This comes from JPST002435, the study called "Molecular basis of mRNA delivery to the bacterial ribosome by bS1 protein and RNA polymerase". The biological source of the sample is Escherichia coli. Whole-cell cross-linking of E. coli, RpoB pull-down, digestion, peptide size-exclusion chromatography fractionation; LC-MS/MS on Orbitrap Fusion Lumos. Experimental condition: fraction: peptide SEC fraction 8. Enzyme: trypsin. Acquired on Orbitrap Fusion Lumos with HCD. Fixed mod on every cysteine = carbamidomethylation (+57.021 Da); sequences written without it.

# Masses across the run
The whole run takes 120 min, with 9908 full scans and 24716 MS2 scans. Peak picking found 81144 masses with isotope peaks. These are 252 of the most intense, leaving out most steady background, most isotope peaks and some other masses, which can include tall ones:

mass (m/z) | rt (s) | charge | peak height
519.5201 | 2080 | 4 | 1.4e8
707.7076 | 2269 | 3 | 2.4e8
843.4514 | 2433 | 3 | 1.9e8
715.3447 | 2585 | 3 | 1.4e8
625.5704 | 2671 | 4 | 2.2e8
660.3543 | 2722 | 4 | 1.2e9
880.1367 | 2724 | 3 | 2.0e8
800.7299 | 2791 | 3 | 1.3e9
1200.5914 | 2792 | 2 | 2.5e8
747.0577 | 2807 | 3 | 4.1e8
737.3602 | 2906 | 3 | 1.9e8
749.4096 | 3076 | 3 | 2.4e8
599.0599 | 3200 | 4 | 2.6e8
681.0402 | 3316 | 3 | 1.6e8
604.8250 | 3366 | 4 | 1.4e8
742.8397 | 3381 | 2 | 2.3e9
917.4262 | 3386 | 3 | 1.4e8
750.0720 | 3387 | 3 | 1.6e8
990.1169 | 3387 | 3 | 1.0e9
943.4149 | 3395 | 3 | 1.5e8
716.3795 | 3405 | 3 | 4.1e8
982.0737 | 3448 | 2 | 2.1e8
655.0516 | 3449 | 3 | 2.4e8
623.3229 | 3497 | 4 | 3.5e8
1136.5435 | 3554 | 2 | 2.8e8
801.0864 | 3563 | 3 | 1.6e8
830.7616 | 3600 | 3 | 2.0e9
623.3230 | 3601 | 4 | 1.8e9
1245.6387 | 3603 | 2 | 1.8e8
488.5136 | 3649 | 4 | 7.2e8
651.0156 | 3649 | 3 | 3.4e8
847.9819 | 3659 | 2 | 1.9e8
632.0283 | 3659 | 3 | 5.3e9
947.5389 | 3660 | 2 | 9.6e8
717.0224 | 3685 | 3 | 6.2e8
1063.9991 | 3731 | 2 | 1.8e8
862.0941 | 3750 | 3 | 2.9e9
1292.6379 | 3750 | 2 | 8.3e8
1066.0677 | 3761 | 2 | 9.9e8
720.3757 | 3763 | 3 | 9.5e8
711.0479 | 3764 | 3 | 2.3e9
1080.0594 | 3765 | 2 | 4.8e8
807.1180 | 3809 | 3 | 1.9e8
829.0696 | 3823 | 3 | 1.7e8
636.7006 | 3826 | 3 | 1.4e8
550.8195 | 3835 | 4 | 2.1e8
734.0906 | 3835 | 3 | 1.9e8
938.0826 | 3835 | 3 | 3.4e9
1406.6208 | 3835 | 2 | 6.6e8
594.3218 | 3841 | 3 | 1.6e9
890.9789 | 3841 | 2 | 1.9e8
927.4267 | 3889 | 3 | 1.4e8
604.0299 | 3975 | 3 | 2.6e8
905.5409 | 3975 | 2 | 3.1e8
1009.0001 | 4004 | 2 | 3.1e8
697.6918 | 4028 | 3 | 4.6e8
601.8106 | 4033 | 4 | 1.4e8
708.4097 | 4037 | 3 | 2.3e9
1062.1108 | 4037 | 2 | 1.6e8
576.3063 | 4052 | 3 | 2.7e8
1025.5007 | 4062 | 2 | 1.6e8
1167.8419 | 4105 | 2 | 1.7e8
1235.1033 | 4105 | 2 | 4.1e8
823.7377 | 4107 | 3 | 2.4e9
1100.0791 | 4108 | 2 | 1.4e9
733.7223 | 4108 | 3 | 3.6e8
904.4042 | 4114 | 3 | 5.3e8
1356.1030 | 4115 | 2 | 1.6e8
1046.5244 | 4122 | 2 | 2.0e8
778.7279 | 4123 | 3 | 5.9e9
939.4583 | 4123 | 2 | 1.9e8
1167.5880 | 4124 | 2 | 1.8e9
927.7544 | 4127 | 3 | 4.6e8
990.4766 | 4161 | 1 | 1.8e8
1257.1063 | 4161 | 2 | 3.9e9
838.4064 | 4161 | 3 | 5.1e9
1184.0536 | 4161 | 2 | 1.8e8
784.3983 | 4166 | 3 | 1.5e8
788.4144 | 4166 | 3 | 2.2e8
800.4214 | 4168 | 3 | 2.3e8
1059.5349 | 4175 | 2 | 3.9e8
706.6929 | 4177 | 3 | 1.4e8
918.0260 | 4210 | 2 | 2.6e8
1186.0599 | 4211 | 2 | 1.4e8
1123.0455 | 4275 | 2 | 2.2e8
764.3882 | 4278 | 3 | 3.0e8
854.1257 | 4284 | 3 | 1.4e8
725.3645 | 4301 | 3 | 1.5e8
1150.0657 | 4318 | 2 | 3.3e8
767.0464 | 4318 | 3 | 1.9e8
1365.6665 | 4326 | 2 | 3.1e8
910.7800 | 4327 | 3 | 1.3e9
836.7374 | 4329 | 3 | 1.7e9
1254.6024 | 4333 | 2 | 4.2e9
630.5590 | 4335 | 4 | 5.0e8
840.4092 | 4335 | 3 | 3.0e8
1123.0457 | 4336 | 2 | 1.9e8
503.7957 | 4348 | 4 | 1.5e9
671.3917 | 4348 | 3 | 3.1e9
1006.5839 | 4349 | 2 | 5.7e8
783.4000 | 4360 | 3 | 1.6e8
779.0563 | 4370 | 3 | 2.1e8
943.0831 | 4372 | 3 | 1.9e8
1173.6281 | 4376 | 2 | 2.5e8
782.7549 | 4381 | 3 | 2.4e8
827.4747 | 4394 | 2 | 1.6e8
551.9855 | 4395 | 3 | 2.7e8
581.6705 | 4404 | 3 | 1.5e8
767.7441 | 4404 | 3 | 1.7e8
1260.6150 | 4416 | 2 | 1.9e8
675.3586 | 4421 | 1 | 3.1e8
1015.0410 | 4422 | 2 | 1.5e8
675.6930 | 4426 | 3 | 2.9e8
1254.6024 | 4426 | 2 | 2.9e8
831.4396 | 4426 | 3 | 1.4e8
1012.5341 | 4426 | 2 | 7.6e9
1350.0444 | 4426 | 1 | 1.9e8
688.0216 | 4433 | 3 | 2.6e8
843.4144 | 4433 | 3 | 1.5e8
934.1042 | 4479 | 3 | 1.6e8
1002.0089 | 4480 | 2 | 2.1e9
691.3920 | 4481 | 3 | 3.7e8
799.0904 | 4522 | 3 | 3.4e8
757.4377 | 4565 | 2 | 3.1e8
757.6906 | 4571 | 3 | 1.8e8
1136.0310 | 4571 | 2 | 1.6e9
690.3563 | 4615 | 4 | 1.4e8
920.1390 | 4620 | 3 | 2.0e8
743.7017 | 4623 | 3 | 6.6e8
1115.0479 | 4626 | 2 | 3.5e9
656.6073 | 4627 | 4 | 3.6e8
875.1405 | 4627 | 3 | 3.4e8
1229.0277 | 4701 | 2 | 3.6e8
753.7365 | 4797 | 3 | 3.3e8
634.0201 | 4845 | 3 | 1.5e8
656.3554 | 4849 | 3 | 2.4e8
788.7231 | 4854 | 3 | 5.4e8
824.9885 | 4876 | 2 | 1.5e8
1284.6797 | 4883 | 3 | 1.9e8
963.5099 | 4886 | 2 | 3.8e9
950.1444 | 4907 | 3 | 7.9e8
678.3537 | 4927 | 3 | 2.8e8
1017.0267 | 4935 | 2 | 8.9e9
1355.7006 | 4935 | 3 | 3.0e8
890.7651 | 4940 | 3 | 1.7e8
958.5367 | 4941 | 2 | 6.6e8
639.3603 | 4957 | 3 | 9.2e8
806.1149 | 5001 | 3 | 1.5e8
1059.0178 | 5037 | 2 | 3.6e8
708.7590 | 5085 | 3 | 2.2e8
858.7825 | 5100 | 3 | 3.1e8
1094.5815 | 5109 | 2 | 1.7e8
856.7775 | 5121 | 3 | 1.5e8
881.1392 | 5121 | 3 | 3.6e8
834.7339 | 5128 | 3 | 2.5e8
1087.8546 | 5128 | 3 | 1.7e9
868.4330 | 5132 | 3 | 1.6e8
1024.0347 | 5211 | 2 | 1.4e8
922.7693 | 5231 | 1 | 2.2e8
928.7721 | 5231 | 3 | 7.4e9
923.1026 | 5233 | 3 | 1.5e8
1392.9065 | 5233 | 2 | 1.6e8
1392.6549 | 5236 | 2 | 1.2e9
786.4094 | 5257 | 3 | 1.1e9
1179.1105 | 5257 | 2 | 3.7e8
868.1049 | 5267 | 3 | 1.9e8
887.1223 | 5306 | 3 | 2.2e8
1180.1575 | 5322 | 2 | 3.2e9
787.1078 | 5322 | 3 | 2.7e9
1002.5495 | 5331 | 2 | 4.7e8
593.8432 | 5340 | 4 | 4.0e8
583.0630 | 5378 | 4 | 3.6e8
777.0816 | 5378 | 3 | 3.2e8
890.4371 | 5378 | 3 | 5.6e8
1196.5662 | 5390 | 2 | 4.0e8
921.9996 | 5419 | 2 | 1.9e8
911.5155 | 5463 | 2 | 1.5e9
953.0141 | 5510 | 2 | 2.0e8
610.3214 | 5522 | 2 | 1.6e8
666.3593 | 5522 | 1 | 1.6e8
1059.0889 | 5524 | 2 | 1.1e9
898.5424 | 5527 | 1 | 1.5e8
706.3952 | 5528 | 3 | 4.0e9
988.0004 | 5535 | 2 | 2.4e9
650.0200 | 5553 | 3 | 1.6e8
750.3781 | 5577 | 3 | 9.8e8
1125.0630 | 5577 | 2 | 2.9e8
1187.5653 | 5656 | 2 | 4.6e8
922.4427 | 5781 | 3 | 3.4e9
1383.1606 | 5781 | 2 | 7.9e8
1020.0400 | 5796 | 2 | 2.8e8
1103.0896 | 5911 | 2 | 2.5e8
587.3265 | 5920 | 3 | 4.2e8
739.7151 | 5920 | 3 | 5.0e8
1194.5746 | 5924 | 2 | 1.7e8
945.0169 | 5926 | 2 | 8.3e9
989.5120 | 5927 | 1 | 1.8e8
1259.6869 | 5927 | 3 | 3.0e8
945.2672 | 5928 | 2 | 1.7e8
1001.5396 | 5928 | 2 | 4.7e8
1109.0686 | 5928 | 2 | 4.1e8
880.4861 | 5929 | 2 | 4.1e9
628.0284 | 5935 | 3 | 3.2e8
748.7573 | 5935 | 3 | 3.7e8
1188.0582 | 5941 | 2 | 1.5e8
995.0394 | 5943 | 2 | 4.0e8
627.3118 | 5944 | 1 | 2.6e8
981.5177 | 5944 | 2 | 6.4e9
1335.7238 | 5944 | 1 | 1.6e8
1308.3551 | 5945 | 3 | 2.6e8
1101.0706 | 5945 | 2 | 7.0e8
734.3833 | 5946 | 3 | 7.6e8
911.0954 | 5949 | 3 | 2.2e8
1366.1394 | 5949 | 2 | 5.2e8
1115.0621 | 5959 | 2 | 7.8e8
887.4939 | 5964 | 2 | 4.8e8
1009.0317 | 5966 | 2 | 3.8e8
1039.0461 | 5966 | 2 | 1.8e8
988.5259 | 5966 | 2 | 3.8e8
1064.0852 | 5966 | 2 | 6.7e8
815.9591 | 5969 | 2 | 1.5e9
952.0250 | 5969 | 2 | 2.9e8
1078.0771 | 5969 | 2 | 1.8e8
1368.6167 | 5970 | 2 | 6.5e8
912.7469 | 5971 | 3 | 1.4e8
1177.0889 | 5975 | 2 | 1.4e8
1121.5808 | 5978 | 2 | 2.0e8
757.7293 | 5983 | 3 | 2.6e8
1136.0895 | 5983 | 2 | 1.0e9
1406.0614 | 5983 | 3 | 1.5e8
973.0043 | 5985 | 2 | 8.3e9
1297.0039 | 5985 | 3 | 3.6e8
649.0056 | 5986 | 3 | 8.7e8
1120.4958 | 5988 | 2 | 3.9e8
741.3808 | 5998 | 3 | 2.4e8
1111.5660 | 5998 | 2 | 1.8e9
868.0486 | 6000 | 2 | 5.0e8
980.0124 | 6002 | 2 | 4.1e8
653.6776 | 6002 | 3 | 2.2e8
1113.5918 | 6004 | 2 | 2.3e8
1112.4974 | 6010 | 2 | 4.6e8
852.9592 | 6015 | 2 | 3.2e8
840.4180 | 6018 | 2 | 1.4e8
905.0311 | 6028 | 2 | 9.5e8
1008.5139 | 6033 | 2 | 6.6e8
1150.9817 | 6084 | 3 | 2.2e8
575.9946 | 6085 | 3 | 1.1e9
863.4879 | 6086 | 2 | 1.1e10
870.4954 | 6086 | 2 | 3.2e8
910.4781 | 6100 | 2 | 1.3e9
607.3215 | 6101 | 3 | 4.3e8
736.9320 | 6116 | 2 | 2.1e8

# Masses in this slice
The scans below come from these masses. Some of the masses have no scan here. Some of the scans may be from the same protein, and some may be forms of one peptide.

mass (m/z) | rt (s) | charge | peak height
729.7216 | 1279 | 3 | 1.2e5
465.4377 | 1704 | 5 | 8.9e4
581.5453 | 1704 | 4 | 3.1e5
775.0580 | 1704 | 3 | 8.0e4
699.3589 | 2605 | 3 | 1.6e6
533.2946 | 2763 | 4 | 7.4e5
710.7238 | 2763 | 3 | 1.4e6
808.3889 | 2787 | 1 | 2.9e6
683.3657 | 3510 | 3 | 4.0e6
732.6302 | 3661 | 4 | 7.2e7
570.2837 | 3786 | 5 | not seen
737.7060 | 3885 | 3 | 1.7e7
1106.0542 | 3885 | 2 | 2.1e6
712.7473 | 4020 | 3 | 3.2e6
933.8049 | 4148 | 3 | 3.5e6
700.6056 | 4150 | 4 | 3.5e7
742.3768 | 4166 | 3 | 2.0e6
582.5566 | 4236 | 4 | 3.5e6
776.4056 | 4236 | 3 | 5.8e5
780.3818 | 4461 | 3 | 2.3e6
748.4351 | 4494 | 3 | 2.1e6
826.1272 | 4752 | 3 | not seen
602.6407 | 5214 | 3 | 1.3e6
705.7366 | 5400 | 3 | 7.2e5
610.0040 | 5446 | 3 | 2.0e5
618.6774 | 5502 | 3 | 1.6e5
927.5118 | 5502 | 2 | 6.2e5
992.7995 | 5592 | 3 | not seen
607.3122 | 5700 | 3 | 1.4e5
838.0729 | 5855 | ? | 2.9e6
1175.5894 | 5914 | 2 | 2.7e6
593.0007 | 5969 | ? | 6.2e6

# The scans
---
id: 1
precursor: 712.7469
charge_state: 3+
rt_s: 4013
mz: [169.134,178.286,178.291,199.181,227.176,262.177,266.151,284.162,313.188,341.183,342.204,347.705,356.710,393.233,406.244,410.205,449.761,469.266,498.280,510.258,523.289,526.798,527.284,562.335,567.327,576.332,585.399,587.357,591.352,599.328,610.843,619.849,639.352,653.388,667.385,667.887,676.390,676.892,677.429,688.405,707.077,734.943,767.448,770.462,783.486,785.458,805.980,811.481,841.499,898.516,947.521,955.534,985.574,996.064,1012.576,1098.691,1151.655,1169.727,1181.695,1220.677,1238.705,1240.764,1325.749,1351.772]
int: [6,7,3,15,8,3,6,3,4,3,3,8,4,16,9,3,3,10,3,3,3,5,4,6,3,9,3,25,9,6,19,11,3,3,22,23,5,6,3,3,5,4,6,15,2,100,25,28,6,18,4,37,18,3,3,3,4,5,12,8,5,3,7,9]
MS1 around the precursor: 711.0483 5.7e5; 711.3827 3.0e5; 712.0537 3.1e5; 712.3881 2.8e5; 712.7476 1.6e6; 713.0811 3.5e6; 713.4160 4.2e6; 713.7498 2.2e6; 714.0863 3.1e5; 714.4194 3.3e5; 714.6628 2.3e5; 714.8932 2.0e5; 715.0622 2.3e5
Sequence: RGANVTLVSGPVSLPTPPFVK
Confidence: 0.99
Source protein: Coenzyme A biosynthesis bifunctional protein CoaBC (coaBC, P0ABQ0)
Peak labels: int PVS-H2O 266.151; int PVS 284.162; int VSGP 341.183; b7-H2O++ 347.705; b7++ 356.710; y7++ 393.233; b8++ 406.244; b9++ 449.761; b10-H2O++ 469.266; b5 498.280; b11++ 526.798; b12-H2O++ 567.327; b12++ 576.332; y5 587.357; y11++ 591.352; b6 599.328; b13-H2O++ 610.843; b13++ 619.849; int PTPPFV 639.352; b14-H2O++ 667.385; b14-H2O++ M+1 667.887; b14++ 676.390; b14++ M+1 676.892; y6 688.405; precursor-NH3+++ 707.077; y7-H2O 767.448; a8 783.486; y7 785.458; b8 811.481; b9 898.516; b10 955.534; y9 985.574; b12 1151.655; y11 1181.695; b13-H2O 1220.677; y13 1325.749; b14 1351.772

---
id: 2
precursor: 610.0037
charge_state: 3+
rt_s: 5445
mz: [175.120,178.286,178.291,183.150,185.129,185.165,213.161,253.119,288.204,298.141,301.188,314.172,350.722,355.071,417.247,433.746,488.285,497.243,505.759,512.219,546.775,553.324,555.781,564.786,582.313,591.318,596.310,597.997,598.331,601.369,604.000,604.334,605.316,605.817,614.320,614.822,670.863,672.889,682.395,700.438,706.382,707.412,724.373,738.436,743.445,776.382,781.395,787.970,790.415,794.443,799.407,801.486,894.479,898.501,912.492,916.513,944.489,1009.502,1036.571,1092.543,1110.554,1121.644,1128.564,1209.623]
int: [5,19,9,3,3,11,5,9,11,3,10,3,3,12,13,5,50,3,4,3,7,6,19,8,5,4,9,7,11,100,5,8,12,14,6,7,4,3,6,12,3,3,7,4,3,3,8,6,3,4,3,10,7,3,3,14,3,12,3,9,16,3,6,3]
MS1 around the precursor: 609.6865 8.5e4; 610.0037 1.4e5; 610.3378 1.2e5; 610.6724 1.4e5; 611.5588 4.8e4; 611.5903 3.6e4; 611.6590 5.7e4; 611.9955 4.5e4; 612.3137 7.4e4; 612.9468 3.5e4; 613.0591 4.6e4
Sequence: EAVLGMEVTPTVLQKGR
Confidence: 0.70
Alternative assignments: something unlisted 0.30
Source protein: DNA utilization protein HofQ (hofQ, P34749), if the peptide is right
Peak labels: y1 175.120; y5++ 301.188; y6++ 350.722; y4 488.285; y5 601.369; precursor-H2O+++ 604.000; precursor-H2O+++ M+1 604.334; y12-H2O++ 670.863; y6 700.438; b15-NH3++ 790.415; y7 801.486; b10-H2O 1009.502

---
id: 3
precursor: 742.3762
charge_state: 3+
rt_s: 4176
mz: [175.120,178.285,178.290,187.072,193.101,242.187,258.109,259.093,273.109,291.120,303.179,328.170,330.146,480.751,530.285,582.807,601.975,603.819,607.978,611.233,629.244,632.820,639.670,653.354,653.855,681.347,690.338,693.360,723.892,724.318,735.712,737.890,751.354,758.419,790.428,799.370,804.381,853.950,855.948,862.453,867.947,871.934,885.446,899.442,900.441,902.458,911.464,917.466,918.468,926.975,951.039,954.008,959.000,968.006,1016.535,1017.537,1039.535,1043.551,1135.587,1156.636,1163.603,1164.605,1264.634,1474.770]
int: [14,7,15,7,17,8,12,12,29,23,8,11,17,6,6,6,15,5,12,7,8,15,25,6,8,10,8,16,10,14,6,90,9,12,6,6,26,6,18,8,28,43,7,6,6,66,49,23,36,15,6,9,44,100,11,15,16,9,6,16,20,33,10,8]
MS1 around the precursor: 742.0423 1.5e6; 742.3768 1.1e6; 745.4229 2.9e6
Sequence: VRDDANTLHIEPLPYSLE(me)E
Confidence: 0.85
Alternative assignments: something unlisted 0.15
Source protein: tRNA-modifying protein YgfZ (ygfZ, P0ADE8)
Peak labels: int DA 187.072; y2-H2O 273.109; y2 291.120; b11++ 632.820; b12++ 681.347; b13++ 737.890; y6 751.354; b15++ 867.947; b8 885.446; b16-H2O++ 902.458; b16++ 911.464; b17-H2O++ 959.000; b17++ 968.006; b18++ 1039.535; b10 1135.587; b11 1264.634; b13 1474.770

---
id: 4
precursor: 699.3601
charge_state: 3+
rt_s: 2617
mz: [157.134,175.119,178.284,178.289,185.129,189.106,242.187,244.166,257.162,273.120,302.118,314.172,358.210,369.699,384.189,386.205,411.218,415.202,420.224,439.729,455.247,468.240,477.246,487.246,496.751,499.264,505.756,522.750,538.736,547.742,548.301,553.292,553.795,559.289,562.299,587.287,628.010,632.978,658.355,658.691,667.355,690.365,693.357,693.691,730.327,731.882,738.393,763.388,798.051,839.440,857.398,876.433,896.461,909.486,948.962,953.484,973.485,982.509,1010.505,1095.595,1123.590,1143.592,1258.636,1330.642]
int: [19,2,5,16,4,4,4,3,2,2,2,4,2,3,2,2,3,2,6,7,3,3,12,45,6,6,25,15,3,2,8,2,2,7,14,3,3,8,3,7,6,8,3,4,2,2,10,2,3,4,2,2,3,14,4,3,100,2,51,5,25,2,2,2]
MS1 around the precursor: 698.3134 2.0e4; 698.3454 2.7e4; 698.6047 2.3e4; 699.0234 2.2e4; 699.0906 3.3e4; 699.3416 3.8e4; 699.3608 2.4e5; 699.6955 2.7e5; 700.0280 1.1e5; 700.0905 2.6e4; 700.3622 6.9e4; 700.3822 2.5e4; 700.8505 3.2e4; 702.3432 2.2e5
Sequence: RAEAAPAATGGGIPGM(ox)LPW(diox)PK
Confidence: 0.85
Alternative assignments: something unlisted 0.15
Source protein: Dihydrolipoyllysine-residue acetyltransferase component of pyruvate dehydrogenase complex (aceF, P06959)
Peak labels: y2 244.166; int TGGG 273.120; int PGM(ox) 302.118; b8++ 369.699; b9-H2O++ 411.218; int IPGM(ox) 415.202; b9++ 420.224; b10-H2O++ 439.729; y8-CH4SO++ 455.247; b11-H2O++ 468.240; b11++ 477.246; y8++ 487.246; b12-H2O++ 496.751; b5 499.264; b12++ 505.756; b13-H2O++ 553.292; b13-H2O++ M+1 553.795; y4 559.289; b13++ 562.299; b7 667.355; precursor-H2O+++ 693.357; precursor-NH3+++ 693.691; int PGM(ox)LPW(diox) 730.327; b8 738.393; b9 839.440; y7 876.433; b10 896.461; y8-CH4SO 909.486; b11 953.484; y8 973.485; a12 982.509; b12 1010.505; a13 1095.595; b13 1123.590; y10 1143.592

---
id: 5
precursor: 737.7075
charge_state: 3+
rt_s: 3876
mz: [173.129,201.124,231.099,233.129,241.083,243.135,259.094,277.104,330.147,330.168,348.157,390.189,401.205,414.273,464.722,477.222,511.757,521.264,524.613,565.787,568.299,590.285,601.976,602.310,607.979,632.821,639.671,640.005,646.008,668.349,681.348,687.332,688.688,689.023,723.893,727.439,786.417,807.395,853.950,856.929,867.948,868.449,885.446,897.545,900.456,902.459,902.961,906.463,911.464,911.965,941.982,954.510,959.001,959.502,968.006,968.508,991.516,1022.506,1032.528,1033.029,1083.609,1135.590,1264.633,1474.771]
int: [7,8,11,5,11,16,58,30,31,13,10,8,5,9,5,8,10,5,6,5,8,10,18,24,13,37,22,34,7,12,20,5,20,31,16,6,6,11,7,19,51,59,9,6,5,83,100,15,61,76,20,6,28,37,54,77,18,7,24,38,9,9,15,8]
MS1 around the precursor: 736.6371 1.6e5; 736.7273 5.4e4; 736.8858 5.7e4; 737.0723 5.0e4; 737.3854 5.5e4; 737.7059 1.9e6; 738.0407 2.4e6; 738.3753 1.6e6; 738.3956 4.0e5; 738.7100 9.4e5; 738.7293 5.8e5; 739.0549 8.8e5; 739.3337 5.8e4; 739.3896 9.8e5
Compared with scan 3, the neutral mass is about 14.01 Da lighter. Shared peaks include that scan's b10, b11, b11++, b12++, b13, b15++, b16++ and b17++. Moved by the same mass, divided by the ion's charge: scan 3's b18++ to 1032.528.
Sequence: VRDDANTLHIEPLPYSLEE
Confidence: 0.99
Source protein: tRNA-modifying protein YgfZ (ygfZ, P0ADE8)
Peak labels: int SL-CO 173.129; int SL 201.124; int IE 243.135; y2-H2O 259.094; y2 277.104; int PYS-H2O 330.147; int SLE 330.168; int PYS 348.157; y3 390.189; y4 477.222; b9++ 511.757; b10++ 568.299; int PYSLE 590.285; b11++ 632.821; b12++ 681.348; b14++ 786.417; b15++ 867.948; b15++ M+1 868.449; b8 885.446; b16-H2O++ 902.459; b16-H2O++ M+1 902.961; b16++ 911.464; b16++ M+1 911.965; b17-H2O++ 959.001; b17-H2O++ M+1 959.502; b17++ 968.006; b17++ M+1 968.508; b9 1022.506; b18++ 1032.528; b18++ M+1 1033.029; b10 1135.590; b11 1264.633; b13 1474.771

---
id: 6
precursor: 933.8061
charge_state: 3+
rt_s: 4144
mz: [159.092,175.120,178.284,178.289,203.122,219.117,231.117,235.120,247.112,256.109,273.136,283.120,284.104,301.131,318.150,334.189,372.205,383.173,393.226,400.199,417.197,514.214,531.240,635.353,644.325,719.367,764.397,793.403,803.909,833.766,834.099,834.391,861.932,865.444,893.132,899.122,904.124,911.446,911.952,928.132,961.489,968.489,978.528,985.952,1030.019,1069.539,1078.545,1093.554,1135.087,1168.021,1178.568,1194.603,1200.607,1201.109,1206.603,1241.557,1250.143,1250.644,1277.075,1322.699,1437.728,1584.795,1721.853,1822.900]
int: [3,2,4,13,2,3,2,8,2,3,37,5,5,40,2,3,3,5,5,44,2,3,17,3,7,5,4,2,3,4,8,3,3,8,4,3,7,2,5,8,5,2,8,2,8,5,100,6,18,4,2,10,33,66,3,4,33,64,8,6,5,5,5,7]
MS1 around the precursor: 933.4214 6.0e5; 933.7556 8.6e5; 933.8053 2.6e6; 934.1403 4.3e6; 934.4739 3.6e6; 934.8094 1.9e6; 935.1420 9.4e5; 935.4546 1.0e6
Sequence: NWVMIPHVTHFDKTDITELEAFR
Confidence: 0.99
Source protein: Dihydrolipoyllysine-residue acetyltransferase component of pyruvate dehydrogenase complex (aceF, P06959)
Peak labels: W immonium 159.092; y1 175.120; int VM-CO 203.122; int VM 231.117; int PH 235.120; a2 273.136; b2-H2O 283.120; b2-NH3 284.104; b2 301.131; int PHV 334.189; a3 372.205; b3-NH3 383.173; y3 393.226; b3 400.199; int WVM 417.197; b4-NH3 514.214; b4 531.240; y5 635.353; b5 644.325; y12++ 719.367; y6 764.397; y21+++ 833.766; y21+++ M+1 834.099; y7 865.444; b15++ 911.446; y15++ 911.952; precursor-NH3+++ 928.132; y16++ 961.489; y8 978.528; y17++ 1030.019; y18-H2O++ 1069.539; b9 1078.545; y9 1093.554; y19++ 1135.087; y10 1194.603; y20++ 1200.607; y20++ M+1 1201.109; y21++ 1250.143; y21++ M+1 1250.644; y11 1322.699; y12 1437.728; y13 1584.795; y14 1721.853; y15 1822.900

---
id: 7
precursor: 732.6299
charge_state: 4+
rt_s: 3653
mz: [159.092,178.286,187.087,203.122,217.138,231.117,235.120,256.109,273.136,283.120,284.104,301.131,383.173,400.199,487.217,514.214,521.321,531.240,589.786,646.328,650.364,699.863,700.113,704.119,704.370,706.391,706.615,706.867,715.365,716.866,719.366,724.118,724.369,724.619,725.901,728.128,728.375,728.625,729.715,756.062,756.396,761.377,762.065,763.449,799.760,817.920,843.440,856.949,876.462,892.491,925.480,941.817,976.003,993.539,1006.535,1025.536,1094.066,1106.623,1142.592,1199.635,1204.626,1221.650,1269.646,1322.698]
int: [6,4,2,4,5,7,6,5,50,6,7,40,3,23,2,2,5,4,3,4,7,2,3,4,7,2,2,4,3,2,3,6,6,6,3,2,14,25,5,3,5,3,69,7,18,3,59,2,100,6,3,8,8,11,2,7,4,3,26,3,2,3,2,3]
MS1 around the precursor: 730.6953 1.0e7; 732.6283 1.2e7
Compared with scan 6, the neutral mass is about 128.09 Da heavier. The peaks in common include that scan's b2, b3 and b4. Shifted by that mass: scan 6's y3 to 521.321 (y4 here), y5 to 763.449 (y6 here), y6 to 892.491 (y7 here), y7 to 993.539 (y8 here), y8 to 1106.623 (y9 here).
Sequence: NWVMIPHVTHFDKTDITELEAFRK
Confidence: 0.99
Source protein: Dihydrolipoyllysine-residue acetyltransferase component of pyruvate dehydrogenase complex (aceF, P06959)
Peak labels: W immonium 159.092; int VM-CO 203.122; int VM 231.117; int PH 235.120; a2 273.136; b2-H2O 283.120; b2-NH3 284.104; b2 301.131; b3-NH3 383.173; b3 400.199; b4-NH3 514.214; y4 521.321; b4 531.240; y5 650.364; y23++++ 704.119; y23++++ M+1 704.370; int PHVTHF 719.366; y12++ 725.901; precursor-H2O++++ 728.128; precursor-NH3++++ 728.375; precursor-NH3++++ M+1 728.625; y18+++ 729.715; y19+++ 762.065; y6 763.449; y20+++ 799.760; y21+++ 843.440; y14++ 856.949; y22+++ 876.462; y7 892.491; y15++ 925.480; y16++ 976.003; y8 993.539; y17++ 1025.536; y18++ 1094.066; y9 1106.623; y19++ 1142.592; y10-NH3 1204.626; y10 1221.650; y11 1322.698

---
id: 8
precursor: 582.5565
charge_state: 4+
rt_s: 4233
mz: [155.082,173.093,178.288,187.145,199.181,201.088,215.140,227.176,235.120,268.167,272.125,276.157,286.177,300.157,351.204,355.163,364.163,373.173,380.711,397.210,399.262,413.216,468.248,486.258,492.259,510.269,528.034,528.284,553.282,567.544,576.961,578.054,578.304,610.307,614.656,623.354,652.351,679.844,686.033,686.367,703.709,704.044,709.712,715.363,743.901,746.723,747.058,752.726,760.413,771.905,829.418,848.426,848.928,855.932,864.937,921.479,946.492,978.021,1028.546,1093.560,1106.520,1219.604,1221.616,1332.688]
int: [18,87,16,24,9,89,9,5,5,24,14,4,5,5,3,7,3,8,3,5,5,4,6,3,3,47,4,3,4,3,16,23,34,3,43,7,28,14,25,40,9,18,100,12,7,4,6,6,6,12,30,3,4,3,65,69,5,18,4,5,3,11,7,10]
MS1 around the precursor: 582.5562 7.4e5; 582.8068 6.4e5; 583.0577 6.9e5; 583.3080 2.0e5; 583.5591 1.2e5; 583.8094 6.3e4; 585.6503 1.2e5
Sequence: AEATILADIAHQFWHIPHEK
Confidence: 0.99
Source protein: Protein YdcF (ydcF, P34209)
Peak labels: a2 173.093; int TI-CO 187.145; int IL-CO 199.181; b2 201.088; int TI 215.140; int IL 227.176; int PH 235.120; int ATI-H2O 268.167; b3 272.125; y2 276.157; int ATI 286.177; int LAD 300.157; b4-H2O 355.163; int PHE 364.163; b4 373.173; y6++ 380.711; int ATIL 399.262; y3 413.216; b5-H2O 468.248; b5 486.258; y4-H2O 492.259; y4 510.269; y13+++ 553.282; y14+++ 576.961; precursor-H2O++++ 578.054; precursor-NH3++++ 578.304; y15+++ 614.656; y5 623.354; y16+++ 652.351; y10++ 679.844; y17+++ 686.033; y17+++ M+1 686.367; y18+++ 709.712; y11++ 715.363; y19+++ 752.726; y6 760.413; y12++ 771.905; y13++ 829.418; y14-H2O++ 855.932; y14++ 864.937; y15++ 921.479; y7 946.492; y16++ 978.021; y17++ 1028.546; y8 1093.560; y9 1221.616

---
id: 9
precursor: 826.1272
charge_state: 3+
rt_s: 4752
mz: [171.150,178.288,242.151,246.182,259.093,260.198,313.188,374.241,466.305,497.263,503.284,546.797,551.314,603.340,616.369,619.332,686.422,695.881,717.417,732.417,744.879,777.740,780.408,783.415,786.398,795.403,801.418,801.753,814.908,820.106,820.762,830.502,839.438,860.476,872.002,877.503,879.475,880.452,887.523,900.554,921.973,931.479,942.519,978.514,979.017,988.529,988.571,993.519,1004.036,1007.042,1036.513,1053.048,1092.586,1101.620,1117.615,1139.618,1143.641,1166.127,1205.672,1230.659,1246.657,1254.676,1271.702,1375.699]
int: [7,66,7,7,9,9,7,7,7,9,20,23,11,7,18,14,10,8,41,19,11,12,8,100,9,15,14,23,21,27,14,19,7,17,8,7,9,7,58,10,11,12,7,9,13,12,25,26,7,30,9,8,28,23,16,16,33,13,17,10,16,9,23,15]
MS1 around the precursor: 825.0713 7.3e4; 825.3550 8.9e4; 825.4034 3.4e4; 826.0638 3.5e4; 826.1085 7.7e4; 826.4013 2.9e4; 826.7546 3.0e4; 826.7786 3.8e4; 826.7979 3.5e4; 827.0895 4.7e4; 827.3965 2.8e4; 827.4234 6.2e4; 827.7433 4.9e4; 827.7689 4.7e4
Sequence: RVVYDFVNVIQGDATLNQALIK
Confidence: 0.99
Source protein: Septum site-determining protein MinD (minD, P0AEZ5)
Peak labels: y2 260.198; int VNV 313.188; b8++ 497.263; b9++ 546.797; b10++ 603.340; y6 686.422; b12++ 695.881; b13-NH3++ 744.879; b6 780.408; b15++ 839.438; b7 879.475; y8 900.554; b8 993.519; y19-NH3++ 1053.048; b9 1092.586; y11 1143.641; b10 1205.672; y12-NH3 1254.676; y12 1271.702

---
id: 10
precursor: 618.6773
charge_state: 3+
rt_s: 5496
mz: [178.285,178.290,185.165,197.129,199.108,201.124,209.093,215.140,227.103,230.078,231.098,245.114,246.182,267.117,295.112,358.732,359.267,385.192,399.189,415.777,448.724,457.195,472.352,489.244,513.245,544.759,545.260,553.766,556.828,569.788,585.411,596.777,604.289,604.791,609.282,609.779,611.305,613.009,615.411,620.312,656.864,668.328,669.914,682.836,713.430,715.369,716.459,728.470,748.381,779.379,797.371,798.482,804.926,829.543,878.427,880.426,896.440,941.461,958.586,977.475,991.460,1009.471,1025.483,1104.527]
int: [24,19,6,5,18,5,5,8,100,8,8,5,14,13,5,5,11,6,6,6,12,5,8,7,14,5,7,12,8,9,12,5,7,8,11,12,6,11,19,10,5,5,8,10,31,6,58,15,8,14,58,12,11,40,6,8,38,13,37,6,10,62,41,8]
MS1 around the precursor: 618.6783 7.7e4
Sequence: VPDIGADEVEITE(me)ILVK
Confidence: 0.90
Source protein: Dihydrolipoyllysine-residue acetyltransferase component of pyruvate dehydrogenase complex (aceF, P06959)
Peak labels: b2 197.129; y2 246.182; y6++ 358.732; y3 359.267; y4 472.352; y5 615.411; b7 668.328; y6 716.459; b8 797.371; y7 829.543; b9-H2O 878.427; b9 896.440; y8 958.586; b10 1025.483

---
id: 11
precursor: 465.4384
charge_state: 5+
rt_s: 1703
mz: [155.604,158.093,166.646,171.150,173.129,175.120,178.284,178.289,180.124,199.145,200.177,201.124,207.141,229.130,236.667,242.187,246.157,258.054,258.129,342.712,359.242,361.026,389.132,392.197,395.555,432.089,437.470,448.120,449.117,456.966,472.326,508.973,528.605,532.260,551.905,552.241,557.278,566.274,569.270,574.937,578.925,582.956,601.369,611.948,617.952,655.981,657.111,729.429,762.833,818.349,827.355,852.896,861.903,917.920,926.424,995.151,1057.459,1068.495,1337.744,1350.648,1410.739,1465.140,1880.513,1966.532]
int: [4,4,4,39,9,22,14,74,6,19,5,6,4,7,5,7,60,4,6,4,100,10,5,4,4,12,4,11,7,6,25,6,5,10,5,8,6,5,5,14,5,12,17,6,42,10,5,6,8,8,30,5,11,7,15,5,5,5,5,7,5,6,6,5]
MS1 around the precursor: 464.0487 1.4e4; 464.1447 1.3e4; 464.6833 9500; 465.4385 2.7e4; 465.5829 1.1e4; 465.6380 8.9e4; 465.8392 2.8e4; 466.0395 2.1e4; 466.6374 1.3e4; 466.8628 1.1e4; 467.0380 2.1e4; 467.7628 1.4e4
Sequence: VVMSNHDFHKTPEAEEIIAR
Confidence: 0.90
Source protein: 3-dehydroquinate dehydratase (aroD, Q8X5X7)
Peak labels: y1-NH3 158.093; a2 171.150; y1 175.120; y3++ 180.124; b2 199.145; y2-NH3 229.130; y4++ 236.667; y2 246.157; y3 359.242; y4 472.326; b15+++ 574.937; y5 601.369; b16+++ 617.952; b15-H2O++ 852.896; b15++ 861.903; b16++ 926.424

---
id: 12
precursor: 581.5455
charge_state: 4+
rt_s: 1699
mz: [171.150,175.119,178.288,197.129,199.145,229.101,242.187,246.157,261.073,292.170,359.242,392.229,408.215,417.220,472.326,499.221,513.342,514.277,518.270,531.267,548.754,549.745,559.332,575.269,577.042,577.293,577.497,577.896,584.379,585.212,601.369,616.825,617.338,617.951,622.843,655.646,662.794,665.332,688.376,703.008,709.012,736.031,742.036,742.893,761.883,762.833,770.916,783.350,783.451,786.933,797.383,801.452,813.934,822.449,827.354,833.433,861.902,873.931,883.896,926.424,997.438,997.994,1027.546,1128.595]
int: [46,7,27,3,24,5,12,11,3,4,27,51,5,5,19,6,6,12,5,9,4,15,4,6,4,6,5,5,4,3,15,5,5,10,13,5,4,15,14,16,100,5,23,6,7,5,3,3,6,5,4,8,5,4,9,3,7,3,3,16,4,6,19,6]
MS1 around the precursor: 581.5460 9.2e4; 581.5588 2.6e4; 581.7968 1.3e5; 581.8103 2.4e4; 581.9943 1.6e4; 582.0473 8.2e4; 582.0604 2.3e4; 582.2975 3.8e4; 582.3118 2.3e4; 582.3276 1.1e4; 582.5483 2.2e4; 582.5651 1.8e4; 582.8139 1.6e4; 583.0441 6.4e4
The same neutral mass as scan 11, in a different charge state and at about the same time. Shared peaks include scan 11's b15++, b16++, b16+++, y1, y2, y3, y4 and y5.
Sequence: VVMSNHDFHKTPEAEEIIAR
Confidence: 0.99
Source protein: 3-dehydroquinate dehydratase (aroD, Q8X5X7)
Peak labels: a2 171.150; y1 175.119; b2 199.145; y2 246.157; y3 359.242; b4 417.220; y4 472.326; y9++ 514.277; b5 531.267; precursor-H2O++++ 577.042; precursor-NH3++++ 577.293; y5 601.369; b16+++ 617.951; b17+++ 655.646; y17+++ 665.332; y12-H2O++ 688.376; y18+++ 709.012; y19+++ 742.036; y13++ 770.916; b7 783.350; b14++ 797.383; y7 801.452; b15++ 861.902; b16++ 926.424; y9 1027.546; y10 1128.595

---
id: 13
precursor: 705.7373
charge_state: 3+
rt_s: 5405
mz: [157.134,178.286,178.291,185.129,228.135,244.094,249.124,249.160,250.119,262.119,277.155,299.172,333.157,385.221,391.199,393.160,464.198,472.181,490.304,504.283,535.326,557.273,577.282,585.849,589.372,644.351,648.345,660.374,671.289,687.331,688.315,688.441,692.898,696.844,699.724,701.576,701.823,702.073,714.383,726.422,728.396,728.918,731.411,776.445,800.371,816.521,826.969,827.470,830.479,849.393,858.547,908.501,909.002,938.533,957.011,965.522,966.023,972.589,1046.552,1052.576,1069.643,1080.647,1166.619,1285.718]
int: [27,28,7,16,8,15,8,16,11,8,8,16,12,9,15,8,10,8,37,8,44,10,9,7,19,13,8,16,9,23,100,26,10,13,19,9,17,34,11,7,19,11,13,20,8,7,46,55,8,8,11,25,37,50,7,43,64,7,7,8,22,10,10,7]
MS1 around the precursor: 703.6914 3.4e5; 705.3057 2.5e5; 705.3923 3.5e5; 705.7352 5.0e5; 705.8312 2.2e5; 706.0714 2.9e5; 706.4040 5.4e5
Sequence: YINIGVAVDTPNGLVVPVFK
Confidence: 0.99
Source protein: Dihydrolipoyllysine-residue acetyltransferase component of pyruvate dehydrogenase complex (aceF, P06959)
Peak labels: int GVA 228.135; a2 249.160; b2 277.155; b3 391.199; y4 490.304; b4 504.283; y10++ 535.326; y11++ 585.849; y5 589.372; b6 660.374; y6 688.441; y13++ 692.898; b7-NH3 714.383; b7 731.411; b8 830.479; y8 858.547; y9 972.589; b10 1046.552; y10 1069.643; y12 1285.718

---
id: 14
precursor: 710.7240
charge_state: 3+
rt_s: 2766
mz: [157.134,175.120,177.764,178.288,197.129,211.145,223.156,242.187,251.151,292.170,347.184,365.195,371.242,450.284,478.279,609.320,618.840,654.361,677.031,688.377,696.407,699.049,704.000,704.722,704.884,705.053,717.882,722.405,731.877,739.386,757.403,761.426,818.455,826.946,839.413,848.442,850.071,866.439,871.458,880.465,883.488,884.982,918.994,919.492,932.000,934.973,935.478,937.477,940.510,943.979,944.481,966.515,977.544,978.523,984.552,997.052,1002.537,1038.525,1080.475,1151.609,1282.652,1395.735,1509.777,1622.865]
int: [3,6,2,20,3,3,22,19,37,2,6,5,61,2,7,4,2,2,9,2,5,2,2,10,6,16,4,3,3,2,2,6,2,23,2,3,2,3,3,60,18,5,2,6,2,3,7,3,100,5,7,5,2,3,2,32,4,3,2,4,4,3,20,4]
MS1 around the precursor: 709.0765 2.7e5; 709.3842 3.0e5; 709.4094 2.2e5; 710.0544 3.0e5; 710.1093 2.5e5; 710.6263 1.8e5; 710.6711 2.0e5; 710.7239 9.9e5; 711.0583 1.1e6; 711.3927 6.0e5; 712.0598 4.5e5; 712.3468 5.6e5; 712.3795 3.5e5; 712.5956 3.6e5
Sequence: HLNIMITAGPTREPLDPVR
Confidence: 0.99
Source protein: Coenzyme A biosynthesis bifunctional protein CoaBC (coaBC, P0ABQ0)
Peak labels: y1 175.120; int PV 197.129; int PL 211.145; a2 223.156; b2 251.151; b3-H2O 347.184; b3 365.195; y3 371.242; a4 450.284; b4 478.279; b5 609.320; y11++ 618.840; y12++ 654.361; y6 696.407; precursor-H2O+++ 704.722; y13++ 704.884; precursor-NH3+++ 705.053; b13++ 717.882; b6 722.405; b14-H2O++ 757.403; y14++ 761.426; y15++ 826.946; b16-H2O++ 871.458; b16++ 880.465; y16++ 883.488; y17-NH3++ 932.000; y17++ 940.510; b18++ 978.523; y18++ 997.052

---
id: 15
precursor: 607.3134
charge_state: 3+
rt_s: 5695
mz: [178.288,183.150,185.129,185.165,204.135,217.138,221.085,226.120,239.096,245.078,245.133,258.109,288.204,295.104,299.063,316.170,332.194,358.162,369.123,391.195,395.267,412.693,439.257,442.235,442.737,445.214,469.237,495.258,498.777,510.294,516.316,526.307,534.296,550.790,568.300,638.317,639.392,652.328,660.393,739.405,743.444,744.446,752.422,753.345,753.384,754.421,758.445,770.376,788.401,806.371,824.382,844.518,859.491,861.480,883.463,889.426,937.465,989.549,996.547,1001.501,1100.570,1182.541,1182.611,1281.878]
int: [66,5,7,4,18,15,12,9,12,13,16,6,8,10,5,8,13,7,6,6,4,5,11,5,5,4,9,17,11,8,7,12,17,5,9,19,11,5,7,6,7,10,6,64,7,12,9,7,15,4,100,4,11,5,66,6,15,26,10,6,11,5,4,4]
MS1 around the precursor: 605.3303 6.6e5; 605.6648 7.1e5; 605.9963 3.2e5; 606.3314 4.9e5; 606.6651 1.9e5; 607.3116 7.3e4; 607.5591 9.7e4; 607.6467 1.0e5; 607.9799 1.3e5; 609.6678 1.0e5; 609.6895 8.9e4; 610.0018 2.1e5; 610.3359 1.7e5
Sequence: MIAPILDEIADE(me)YQGK
Confidence: 0.90
Source protein: Thioredoxin 1 (trxA, P0AA27)
Peak labels: int IA 185.129; y2 204.135; a2 217.138; int DE 245.078; b2 245.133; b3 316.170; y3 332.194; int LDE 358.162; int IAPI 395.267; y7++ 412.693; int PILD 439.257; y8++ 469.237; y4 495.258; b5 526.307; int PILDE 568.300; y5 638.317; b6 639.392; y6 753.345; b7 754.421; y14++ 788.401; y7-H2O 806.371; y7 824.382; b8 883.463; y8 937.465; b9 996.547; b11 1182.611

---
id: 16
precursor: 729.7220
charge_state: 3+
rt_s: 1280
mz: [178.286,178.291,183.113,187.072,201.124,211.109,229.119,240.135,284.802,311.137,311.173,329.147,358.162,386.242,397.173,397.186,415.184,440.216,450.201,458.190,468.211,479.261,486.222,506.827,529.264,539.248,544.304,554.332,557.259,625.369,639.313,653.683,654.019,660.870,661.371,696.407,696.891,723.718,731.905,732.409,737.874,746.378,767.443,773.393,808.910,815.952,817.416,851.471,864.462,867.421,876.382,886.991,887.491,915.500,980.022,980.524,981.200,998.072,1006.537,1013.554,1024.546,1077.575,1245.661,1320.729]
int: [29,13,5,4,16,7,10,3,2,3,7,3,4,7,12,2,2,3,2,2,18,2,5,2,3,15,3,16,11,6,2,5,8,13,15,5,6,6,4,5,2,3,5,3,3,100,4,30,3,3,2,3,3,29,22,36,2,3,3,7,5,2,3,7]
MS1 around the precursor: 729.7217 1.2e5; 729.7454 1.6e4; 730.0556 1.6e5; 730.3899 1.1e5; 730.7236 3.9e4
Sequence: EVEGAAPAAAPAKQEAAAPAPAAK
Confidence: 0.99
Source protein: Dihydrolipoyllysine-residue acetyltransferase component of pyruvate dehydrogenase complex (aceF, P06959)
Peak labels: int EG 187.072; a2 201.124; b2-H2O 211.109; b2 229.119; int AAP 240.135; int QEA-H2O 311.137; int AAPA 311.173; int QEA 329.147; b3 358.162; y4 386.242; b4-H2O 397.173; b4 415.184; b5-H2O 468.211; int PAAAPA 479.261; b5 486.222; a6 529.264; b6-H2O 539.248; y6 554.332; b6 557.259; y7 625.369; y22+++ 653.683; y22+++ M+1 654.019; y14++ 660.870; y14++ M+1 661.371; y8 696.407; precursor-H2O+++ 723.718; y16++ 731.905; y16++ M+1 732.409; b16++ 746.378; y9 767.443; b18-NH3++ 808.910; y18++ 815.952; b18++ 817.416; y19++ 851.471; b10 867.421; y20++ 886.991; y20++ M+1 887.491; y21++ 915.500; y22++ 980.022; y22++ M+1 980.524; y11-H2O 1006.537; y11 1024.546; y14 1320.729

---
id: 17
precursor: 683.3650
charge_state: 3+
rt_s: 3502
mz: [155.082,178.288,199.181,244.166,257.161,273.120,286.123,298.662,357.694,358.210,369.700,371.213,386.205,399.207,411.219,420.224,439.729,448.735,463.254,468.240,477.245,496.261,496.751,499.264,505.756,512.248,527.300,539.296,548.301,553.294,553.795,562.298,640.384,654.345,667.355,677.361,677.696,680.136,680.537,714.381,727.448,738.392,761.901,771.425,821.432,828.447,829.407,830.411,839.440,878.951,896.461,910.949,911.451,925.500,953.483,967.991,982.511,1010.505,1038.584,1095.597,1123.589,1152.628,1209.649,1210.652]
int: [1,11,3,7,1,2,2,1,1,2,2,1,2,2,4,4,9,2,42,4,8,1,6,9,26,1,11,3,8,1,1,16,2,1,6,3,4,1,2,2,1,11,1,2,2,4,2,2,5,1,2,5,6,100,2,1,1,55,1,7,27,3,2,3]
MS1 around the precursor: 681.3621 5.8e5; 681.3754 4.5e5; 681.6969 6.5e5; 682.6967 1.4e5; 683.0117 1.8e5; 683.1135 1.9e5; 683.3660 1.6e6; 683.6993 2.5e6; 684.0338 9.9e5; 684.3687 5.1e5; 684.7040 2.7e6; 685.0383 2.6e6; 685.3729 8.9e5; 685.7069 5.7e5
Relative to scan 4, the neutral mass is about 47.99 Da lighter. Shared peaks include that scan's b10, b11, b11++, b12, b12++, b13, b13++ and y2. Shifted by that mass, divided by the ion's charge: scan 4's y7 to 828.447, y8 to 925.500, y8++ to 463.254, y10 to 1095.597.
Sequence: RAEAAPAATGGGIPGMLPWPK
Confidence: 0.99
Source protein: Dihydrolipoyllysine-residue acetyltransferase component of pyruvate dehydrogenase complex (aceF, P06959)
Peak labels: int PG 155.082; y2 244.166; int TGGG 273.120; int PGM 286.123; b6++ 298.662; b8++ 369.700; int IPGM 399.207; b9-H2O++ 411.219; b9++ 420.224; b10-H2O++ 439.729; b10++ 448.735; y8++ 463.254; b11-H2O++ 468.240; b11++ 477.245; int PGMLP 496.261; b12-H2O++ 496.751; b5 499.264; b12++ 505.756; y4 527.300; y10++ 548.301; b13-H2O++ 553.294; b13-H2O++ M+1 553.795; b13++ 562.298; y5 640.384; b7 667.355; precursor-H2O+++ 677.361; precursor-NH3+++ 677.696; b8 738.392; y6 771.425; b9-H2O 821.432; y7 828.447; b9 839.440; b10 896.461; y8 925.500; b11 953.483; a12 982.511; b12 1010.505; y9 1038.584; y10 1095.597; b13 1123.589; y11 1152.628; y12 1209.649; y12 M+1 1210.652

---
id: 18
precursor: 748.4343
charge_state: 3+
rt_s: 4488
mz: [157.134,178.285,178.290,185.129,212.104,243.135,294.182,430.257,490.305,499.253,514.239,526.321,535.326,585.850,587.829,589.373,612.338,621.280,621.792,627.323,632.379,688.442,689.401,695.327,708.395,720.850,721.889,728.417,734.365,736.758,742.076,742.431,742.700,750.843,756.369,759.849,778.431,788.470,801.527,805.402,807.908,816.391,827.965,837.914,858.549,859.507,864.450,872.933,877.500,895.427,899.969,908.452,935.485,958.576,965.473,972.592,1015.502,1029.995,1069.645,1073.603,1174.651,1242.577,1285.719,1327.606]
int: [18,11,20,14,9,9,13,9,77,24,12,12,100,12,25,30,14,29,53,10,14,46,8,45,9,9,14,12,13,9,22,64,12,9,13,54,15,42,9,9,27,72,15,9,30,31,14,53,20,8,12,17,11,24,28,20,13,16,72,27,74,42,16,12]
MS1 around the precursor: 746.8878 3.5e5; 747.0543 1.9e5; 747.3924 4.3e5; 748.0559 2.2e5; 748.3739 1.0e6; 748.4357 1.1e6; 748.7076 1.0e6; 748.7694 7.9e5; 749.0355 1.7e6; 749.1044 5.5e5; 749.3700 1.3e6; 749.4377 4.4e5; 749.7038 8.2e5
Relative to scan 13, this peptide measures about 128.09 Da heavier. Recurring here: that scan's y5, y6, y8, y9, y10, y10++, y11++ and y12. Moved by the same mass: scan 13's b4 to 632.379 (b5 here), b6 to 788.470 (b7 here), b7 to 859.507 (b8 here), b8 to 958.576 (b9 here), b10 to 1174.651 (b11 here).
Sequence: KYINIGVAVDTPNGLVVPVFK
Confidence: 0.99
Source protein: Dihydrolipoyllysine-residue acetyltransferase component of pyruvate dehydrogenase complex (aceF, P06959)
Peak labels: int PN 212.104; y2 294.182; b8++ 430.257; y4 490.305; y10++ 535.326; y11++ 585.850; b11++ 587.829; y5 589.373; b5 632.379; y6 688.442; b6 689.401; b14++ 721.889; y14++ 728.417; precursor-H2O+++ 742.431; b15++ 778.431; b7 788.470; y7 801.527; b16++ 827.965; y8 858.549; b8 859.507; b17++ 877.500; b9 958.576; y9 972.592; y10 1069.645; b10 1073.603; b11 1174.651; y12 1285.719
Likely interfering peptide: ALENALLEFPGCAMVISHDR (3+), giving b2 185.129; b5 499.253; y4 514.239; b6 612.338; y5 627.323; y11 1242.577

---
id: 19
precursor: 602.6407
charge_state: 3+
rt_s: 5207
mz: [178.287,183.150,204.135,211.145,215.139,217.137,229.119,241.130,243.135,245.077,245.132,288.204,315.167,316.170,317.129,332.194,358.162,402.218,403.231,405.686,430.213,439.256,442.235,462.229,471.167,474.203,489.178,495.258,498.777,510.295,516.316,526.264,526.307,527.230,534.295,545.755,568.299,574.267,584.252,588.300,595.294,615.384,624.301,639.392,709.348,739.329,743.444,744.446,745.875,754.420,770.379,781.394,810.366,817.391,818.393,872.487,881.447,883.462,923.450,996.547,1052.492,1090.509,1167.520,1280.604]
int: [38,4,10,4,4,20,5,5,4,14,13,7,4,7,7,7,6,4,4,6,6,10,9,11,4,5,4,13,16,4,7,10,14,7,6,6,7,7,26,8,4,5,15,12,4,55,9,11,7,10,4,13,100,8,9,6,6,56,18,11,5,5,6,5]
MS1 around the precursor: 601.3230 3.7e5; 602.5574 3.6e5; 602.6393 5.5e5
Against scan 15, the neutral mass is about 14.02 Da lighter. The peaks in common include that scan's b5, b6, b7, b8, b9, y2, y3 and y4. Shifted by that mass, divided by the ion's charge: scan 15's y5 to 624.301, y6 to 739.329, y7 to 810.366, y7++ to 405.686, y8 to 923.450.
Sequence: MIAPILDEIADEYQGK
Confidence: 0.99
Source protein: Thioredoxin 1 (trxA, P0AA27)
Peak labels: int PI-CO 183.150; y2 204.135; int PI 211.145; int EI-CO 215.139; a2 217.137; int LD 229.119; int EI 243.135; int DE 245.077; b2 245.132; y3-NH3 315.167; b3 316.170; y3 332.194; int LDE 358.162; y7++ 405.686; int PILD 439.256; y8++ 462.229; y4 495.258; b5 526.307; int PILDE 568.299; y5 624.301; b6 639.392; y6 739.329; y13++ 745.875; b7 754.420; y14++ 781.394; y7 810.366; b8 883.462; y8 923.450; b9 996.547; y9 1052.492; y10 1167.520; y11 1280.604
Likely interfering peptide: ERAEISMLEGAVLDIR (3+), giving y2 288.204; y3 403.231; y4 516.316; y5 615.384; y7 743.444; b7 817.391; y8 872.487

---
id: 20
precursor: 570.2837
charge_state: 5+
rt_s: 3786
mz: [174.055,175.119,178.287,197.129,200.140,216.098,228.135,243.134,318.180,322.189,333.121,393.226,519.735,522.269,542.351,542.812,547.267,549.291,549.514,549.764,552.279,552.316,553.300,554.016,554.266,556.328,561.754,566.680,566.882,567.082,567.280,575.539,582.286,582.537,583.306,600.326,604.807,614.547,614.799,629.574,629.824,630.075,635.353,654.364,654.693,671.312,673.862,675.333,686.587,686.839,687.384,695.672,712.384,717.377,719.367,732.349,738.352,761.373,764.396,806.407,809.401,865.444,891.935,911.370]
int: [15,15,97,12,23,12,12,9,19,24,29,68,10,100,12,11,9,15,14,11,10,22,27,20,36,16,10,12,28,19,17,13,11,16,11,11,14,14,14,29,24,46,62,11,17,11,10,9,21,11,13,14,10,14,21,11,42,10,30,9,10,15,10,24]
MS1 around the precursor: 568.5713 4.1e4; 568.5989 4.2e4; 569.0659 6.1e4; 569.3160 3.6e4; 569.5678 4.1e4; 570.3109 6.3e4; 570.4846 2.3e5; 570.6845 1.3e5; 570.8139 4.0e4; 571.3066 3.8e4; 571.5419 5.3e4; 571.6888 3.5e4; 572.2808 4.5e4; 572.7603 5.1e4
Sequence: NW(diox)VM(ox)IPHVTHFDKTDITELEAFR
Confidence: 0.35
Alternative assignments: something unlisted 0.65
Source protein: Dihydrolipoyllysine-residue acetyltransferase component of pyruvate dehydrogenase complex (aceF, P06959), if the peptide is right
Peak labels: y1 175.119; y5++ 318.180; y2 322.189; b2 333.121; y3 393.226; y4 522.269; precursor-H2O^5 566.680; precursor-NH3^5 566.882; precursor-NH3^5 M+1 567.082; precursor-NH3^5 M+2 567.280; y5 635.353; y12++ 719.367; b18+++ 738.352; y6 764.396; y7 865.444

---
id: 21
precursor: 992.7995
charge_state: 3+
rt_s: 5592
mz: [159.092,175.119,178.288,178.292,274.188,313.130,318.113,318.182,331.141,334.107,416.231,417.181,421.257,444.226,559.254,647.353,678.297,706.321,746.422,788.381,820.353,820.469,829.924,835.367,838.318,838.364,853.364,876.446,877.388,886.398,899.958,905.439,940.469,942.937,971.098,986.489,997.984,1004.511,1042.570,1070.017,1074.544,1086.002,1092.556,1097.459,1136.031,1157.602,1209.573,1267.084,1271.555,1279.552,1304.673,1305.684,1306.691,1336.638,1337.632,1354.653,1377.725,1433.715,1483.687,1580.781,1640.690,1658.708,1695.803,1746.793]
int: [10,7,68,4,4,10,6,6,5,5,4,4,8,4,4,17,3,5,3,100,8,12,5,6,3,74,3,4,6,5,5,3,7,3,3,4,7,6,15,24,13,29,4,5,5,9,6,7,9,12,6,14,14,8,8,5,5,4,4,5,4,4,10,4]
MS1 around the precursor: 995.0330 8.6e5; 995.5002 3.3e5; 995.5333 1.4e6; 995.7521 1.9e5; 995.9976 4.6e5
Sequence: QWQDM(ox)IYSGRHSQSYMQSLPDFVR as its M+1 isotope
Confidence: 0.85
Alternative assignments: something unlisted 0.15
Source protein: Acetolactate synthase isozyme 3 large subunit (ilvI, P00893)
Peak labels: W immonium 159.092; y1 175.119; y2 274.188; y3 421.257; y6 746.422; y17++ 997.984; y9-H2O 1074.544; y9 1092.556; y20++ 1209.573; y21++ 1267.084

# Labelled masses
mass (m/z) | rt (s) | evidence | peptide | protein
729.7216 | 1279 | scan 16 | EVEGAAPAAAPAKQEAAAPAPAAK | aceF
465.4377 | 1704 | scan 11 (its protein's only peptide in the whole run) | VVMSNHDFHKTPEAEEIIAR | aroD (rests on one peptide)
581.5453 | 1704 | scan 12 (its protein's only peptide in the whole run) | VVMSNHDFHKTPEAEEIIAR | aroD (rests on one peptide)
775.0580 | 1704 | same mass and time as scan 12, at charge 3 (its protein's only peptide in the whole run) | VVMSNHDFHKTPEAEEIIAR | aroD (rests on one peptide)
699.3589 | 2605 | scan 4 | RAEAAPAATGGGIPGM(ox)LPW(diox)PK | aceF
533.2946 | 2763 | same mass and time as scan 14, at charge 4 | HLNIMITAGPTREPLDPVR | coaBC
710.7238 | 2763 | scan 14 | HLNIMITAGPTREPLDPVR | coaBC
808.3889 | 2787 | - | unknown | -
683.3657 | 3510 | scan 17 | RAEAAPAATGGGIPGMLPWPK | aceF
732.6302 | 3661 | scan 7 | NWVMIPHVTHFDKTDITELEAFRK | aceF
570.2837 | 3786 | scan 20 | NW(diox)VM(ox)IPHVTHFDKTDITELEAFR (only a guess) | aceF, if the peptide is right
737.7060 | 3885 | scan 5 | VRDDANTLHIEPLPYSLEE | ygfZ
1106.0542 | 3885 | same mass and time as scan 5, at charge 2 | VRDDANTLHIEPLPYSLEE | ygfZ
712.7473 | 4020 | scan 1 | RGANVTLVSGPVSLPTPPFVK | coaBC
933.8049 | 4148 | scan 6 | NWVMIPHVTHFDKTDITELEAFR | aceF
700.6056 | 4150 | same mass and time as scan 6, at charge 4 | NWVMIPHVTHFDKTDITELEAFR | aceF
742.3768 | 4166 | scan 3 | VRDDANTLHIEPLPYSLE(me)E | ygfZ
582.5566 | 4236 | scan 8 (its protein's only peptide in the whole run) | AEATILADIAHQFWHIPHEK | ydcF (rests on one peptide)
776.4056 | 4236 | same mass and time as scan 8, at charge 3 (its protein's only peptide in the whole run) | AEATILADIAHQFWHIPHEK | ydcF (rests on one peptide)
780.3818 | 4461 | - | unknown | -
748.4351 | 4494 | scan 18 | KYINIGVAVDTPNGLVVPVFK | aceF
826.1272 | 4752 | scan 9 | RVVYDFVNVIQGDATLNQALIK | minD
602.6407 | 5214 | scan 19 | MIAPILDEIADEYQGK | trxA
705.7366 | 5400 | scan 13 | YINIGVAVDTPNGLVVPVFK | aceF
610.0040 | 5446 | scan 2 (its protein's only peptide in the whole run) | EAVLGMEVTPTVLQKGR (uncertain) | hofQ, if the peptide is right (rests on one peptide)
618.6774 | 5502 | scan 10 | VPDIGADEVEITE(me)ILVK | aceF
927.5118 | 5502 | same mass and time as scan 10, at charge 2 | VPDIGADEVEITE(me)ILVK | aceF
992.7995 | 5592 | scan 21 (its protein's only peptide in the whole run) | QWQDM(ox)IYSGRHSQSYMQSLPDFVR as its M+1 isotope | ilvI (rests on one peptide)
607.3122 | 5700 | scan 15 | MIAPILDEIADE(me)YQGK | trxA
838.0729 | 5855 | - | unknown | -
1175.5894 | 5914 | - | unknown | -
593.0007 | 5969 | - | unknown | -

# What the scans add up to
- Scans 1 and 14: 2 peptides of Coenzyme A biosynthesis bifunctional protein CoaBC (coaBC, P0ABQ0). These scans cover residues 188-206 and 227-247 of its 406 residues.
- Scans 4, 6, 7, 10, 13, 16, 17 and 18: 7 peptides of Dihydrolipoyllysine-residue acetyltransferase component of pyruvate dehydrogenase complex (aceF, P06959). These scans cover residues 7-23, 279-302, 371-391, 419-442 and 492-512 of its 630 residues. Scan 20 may belong here too.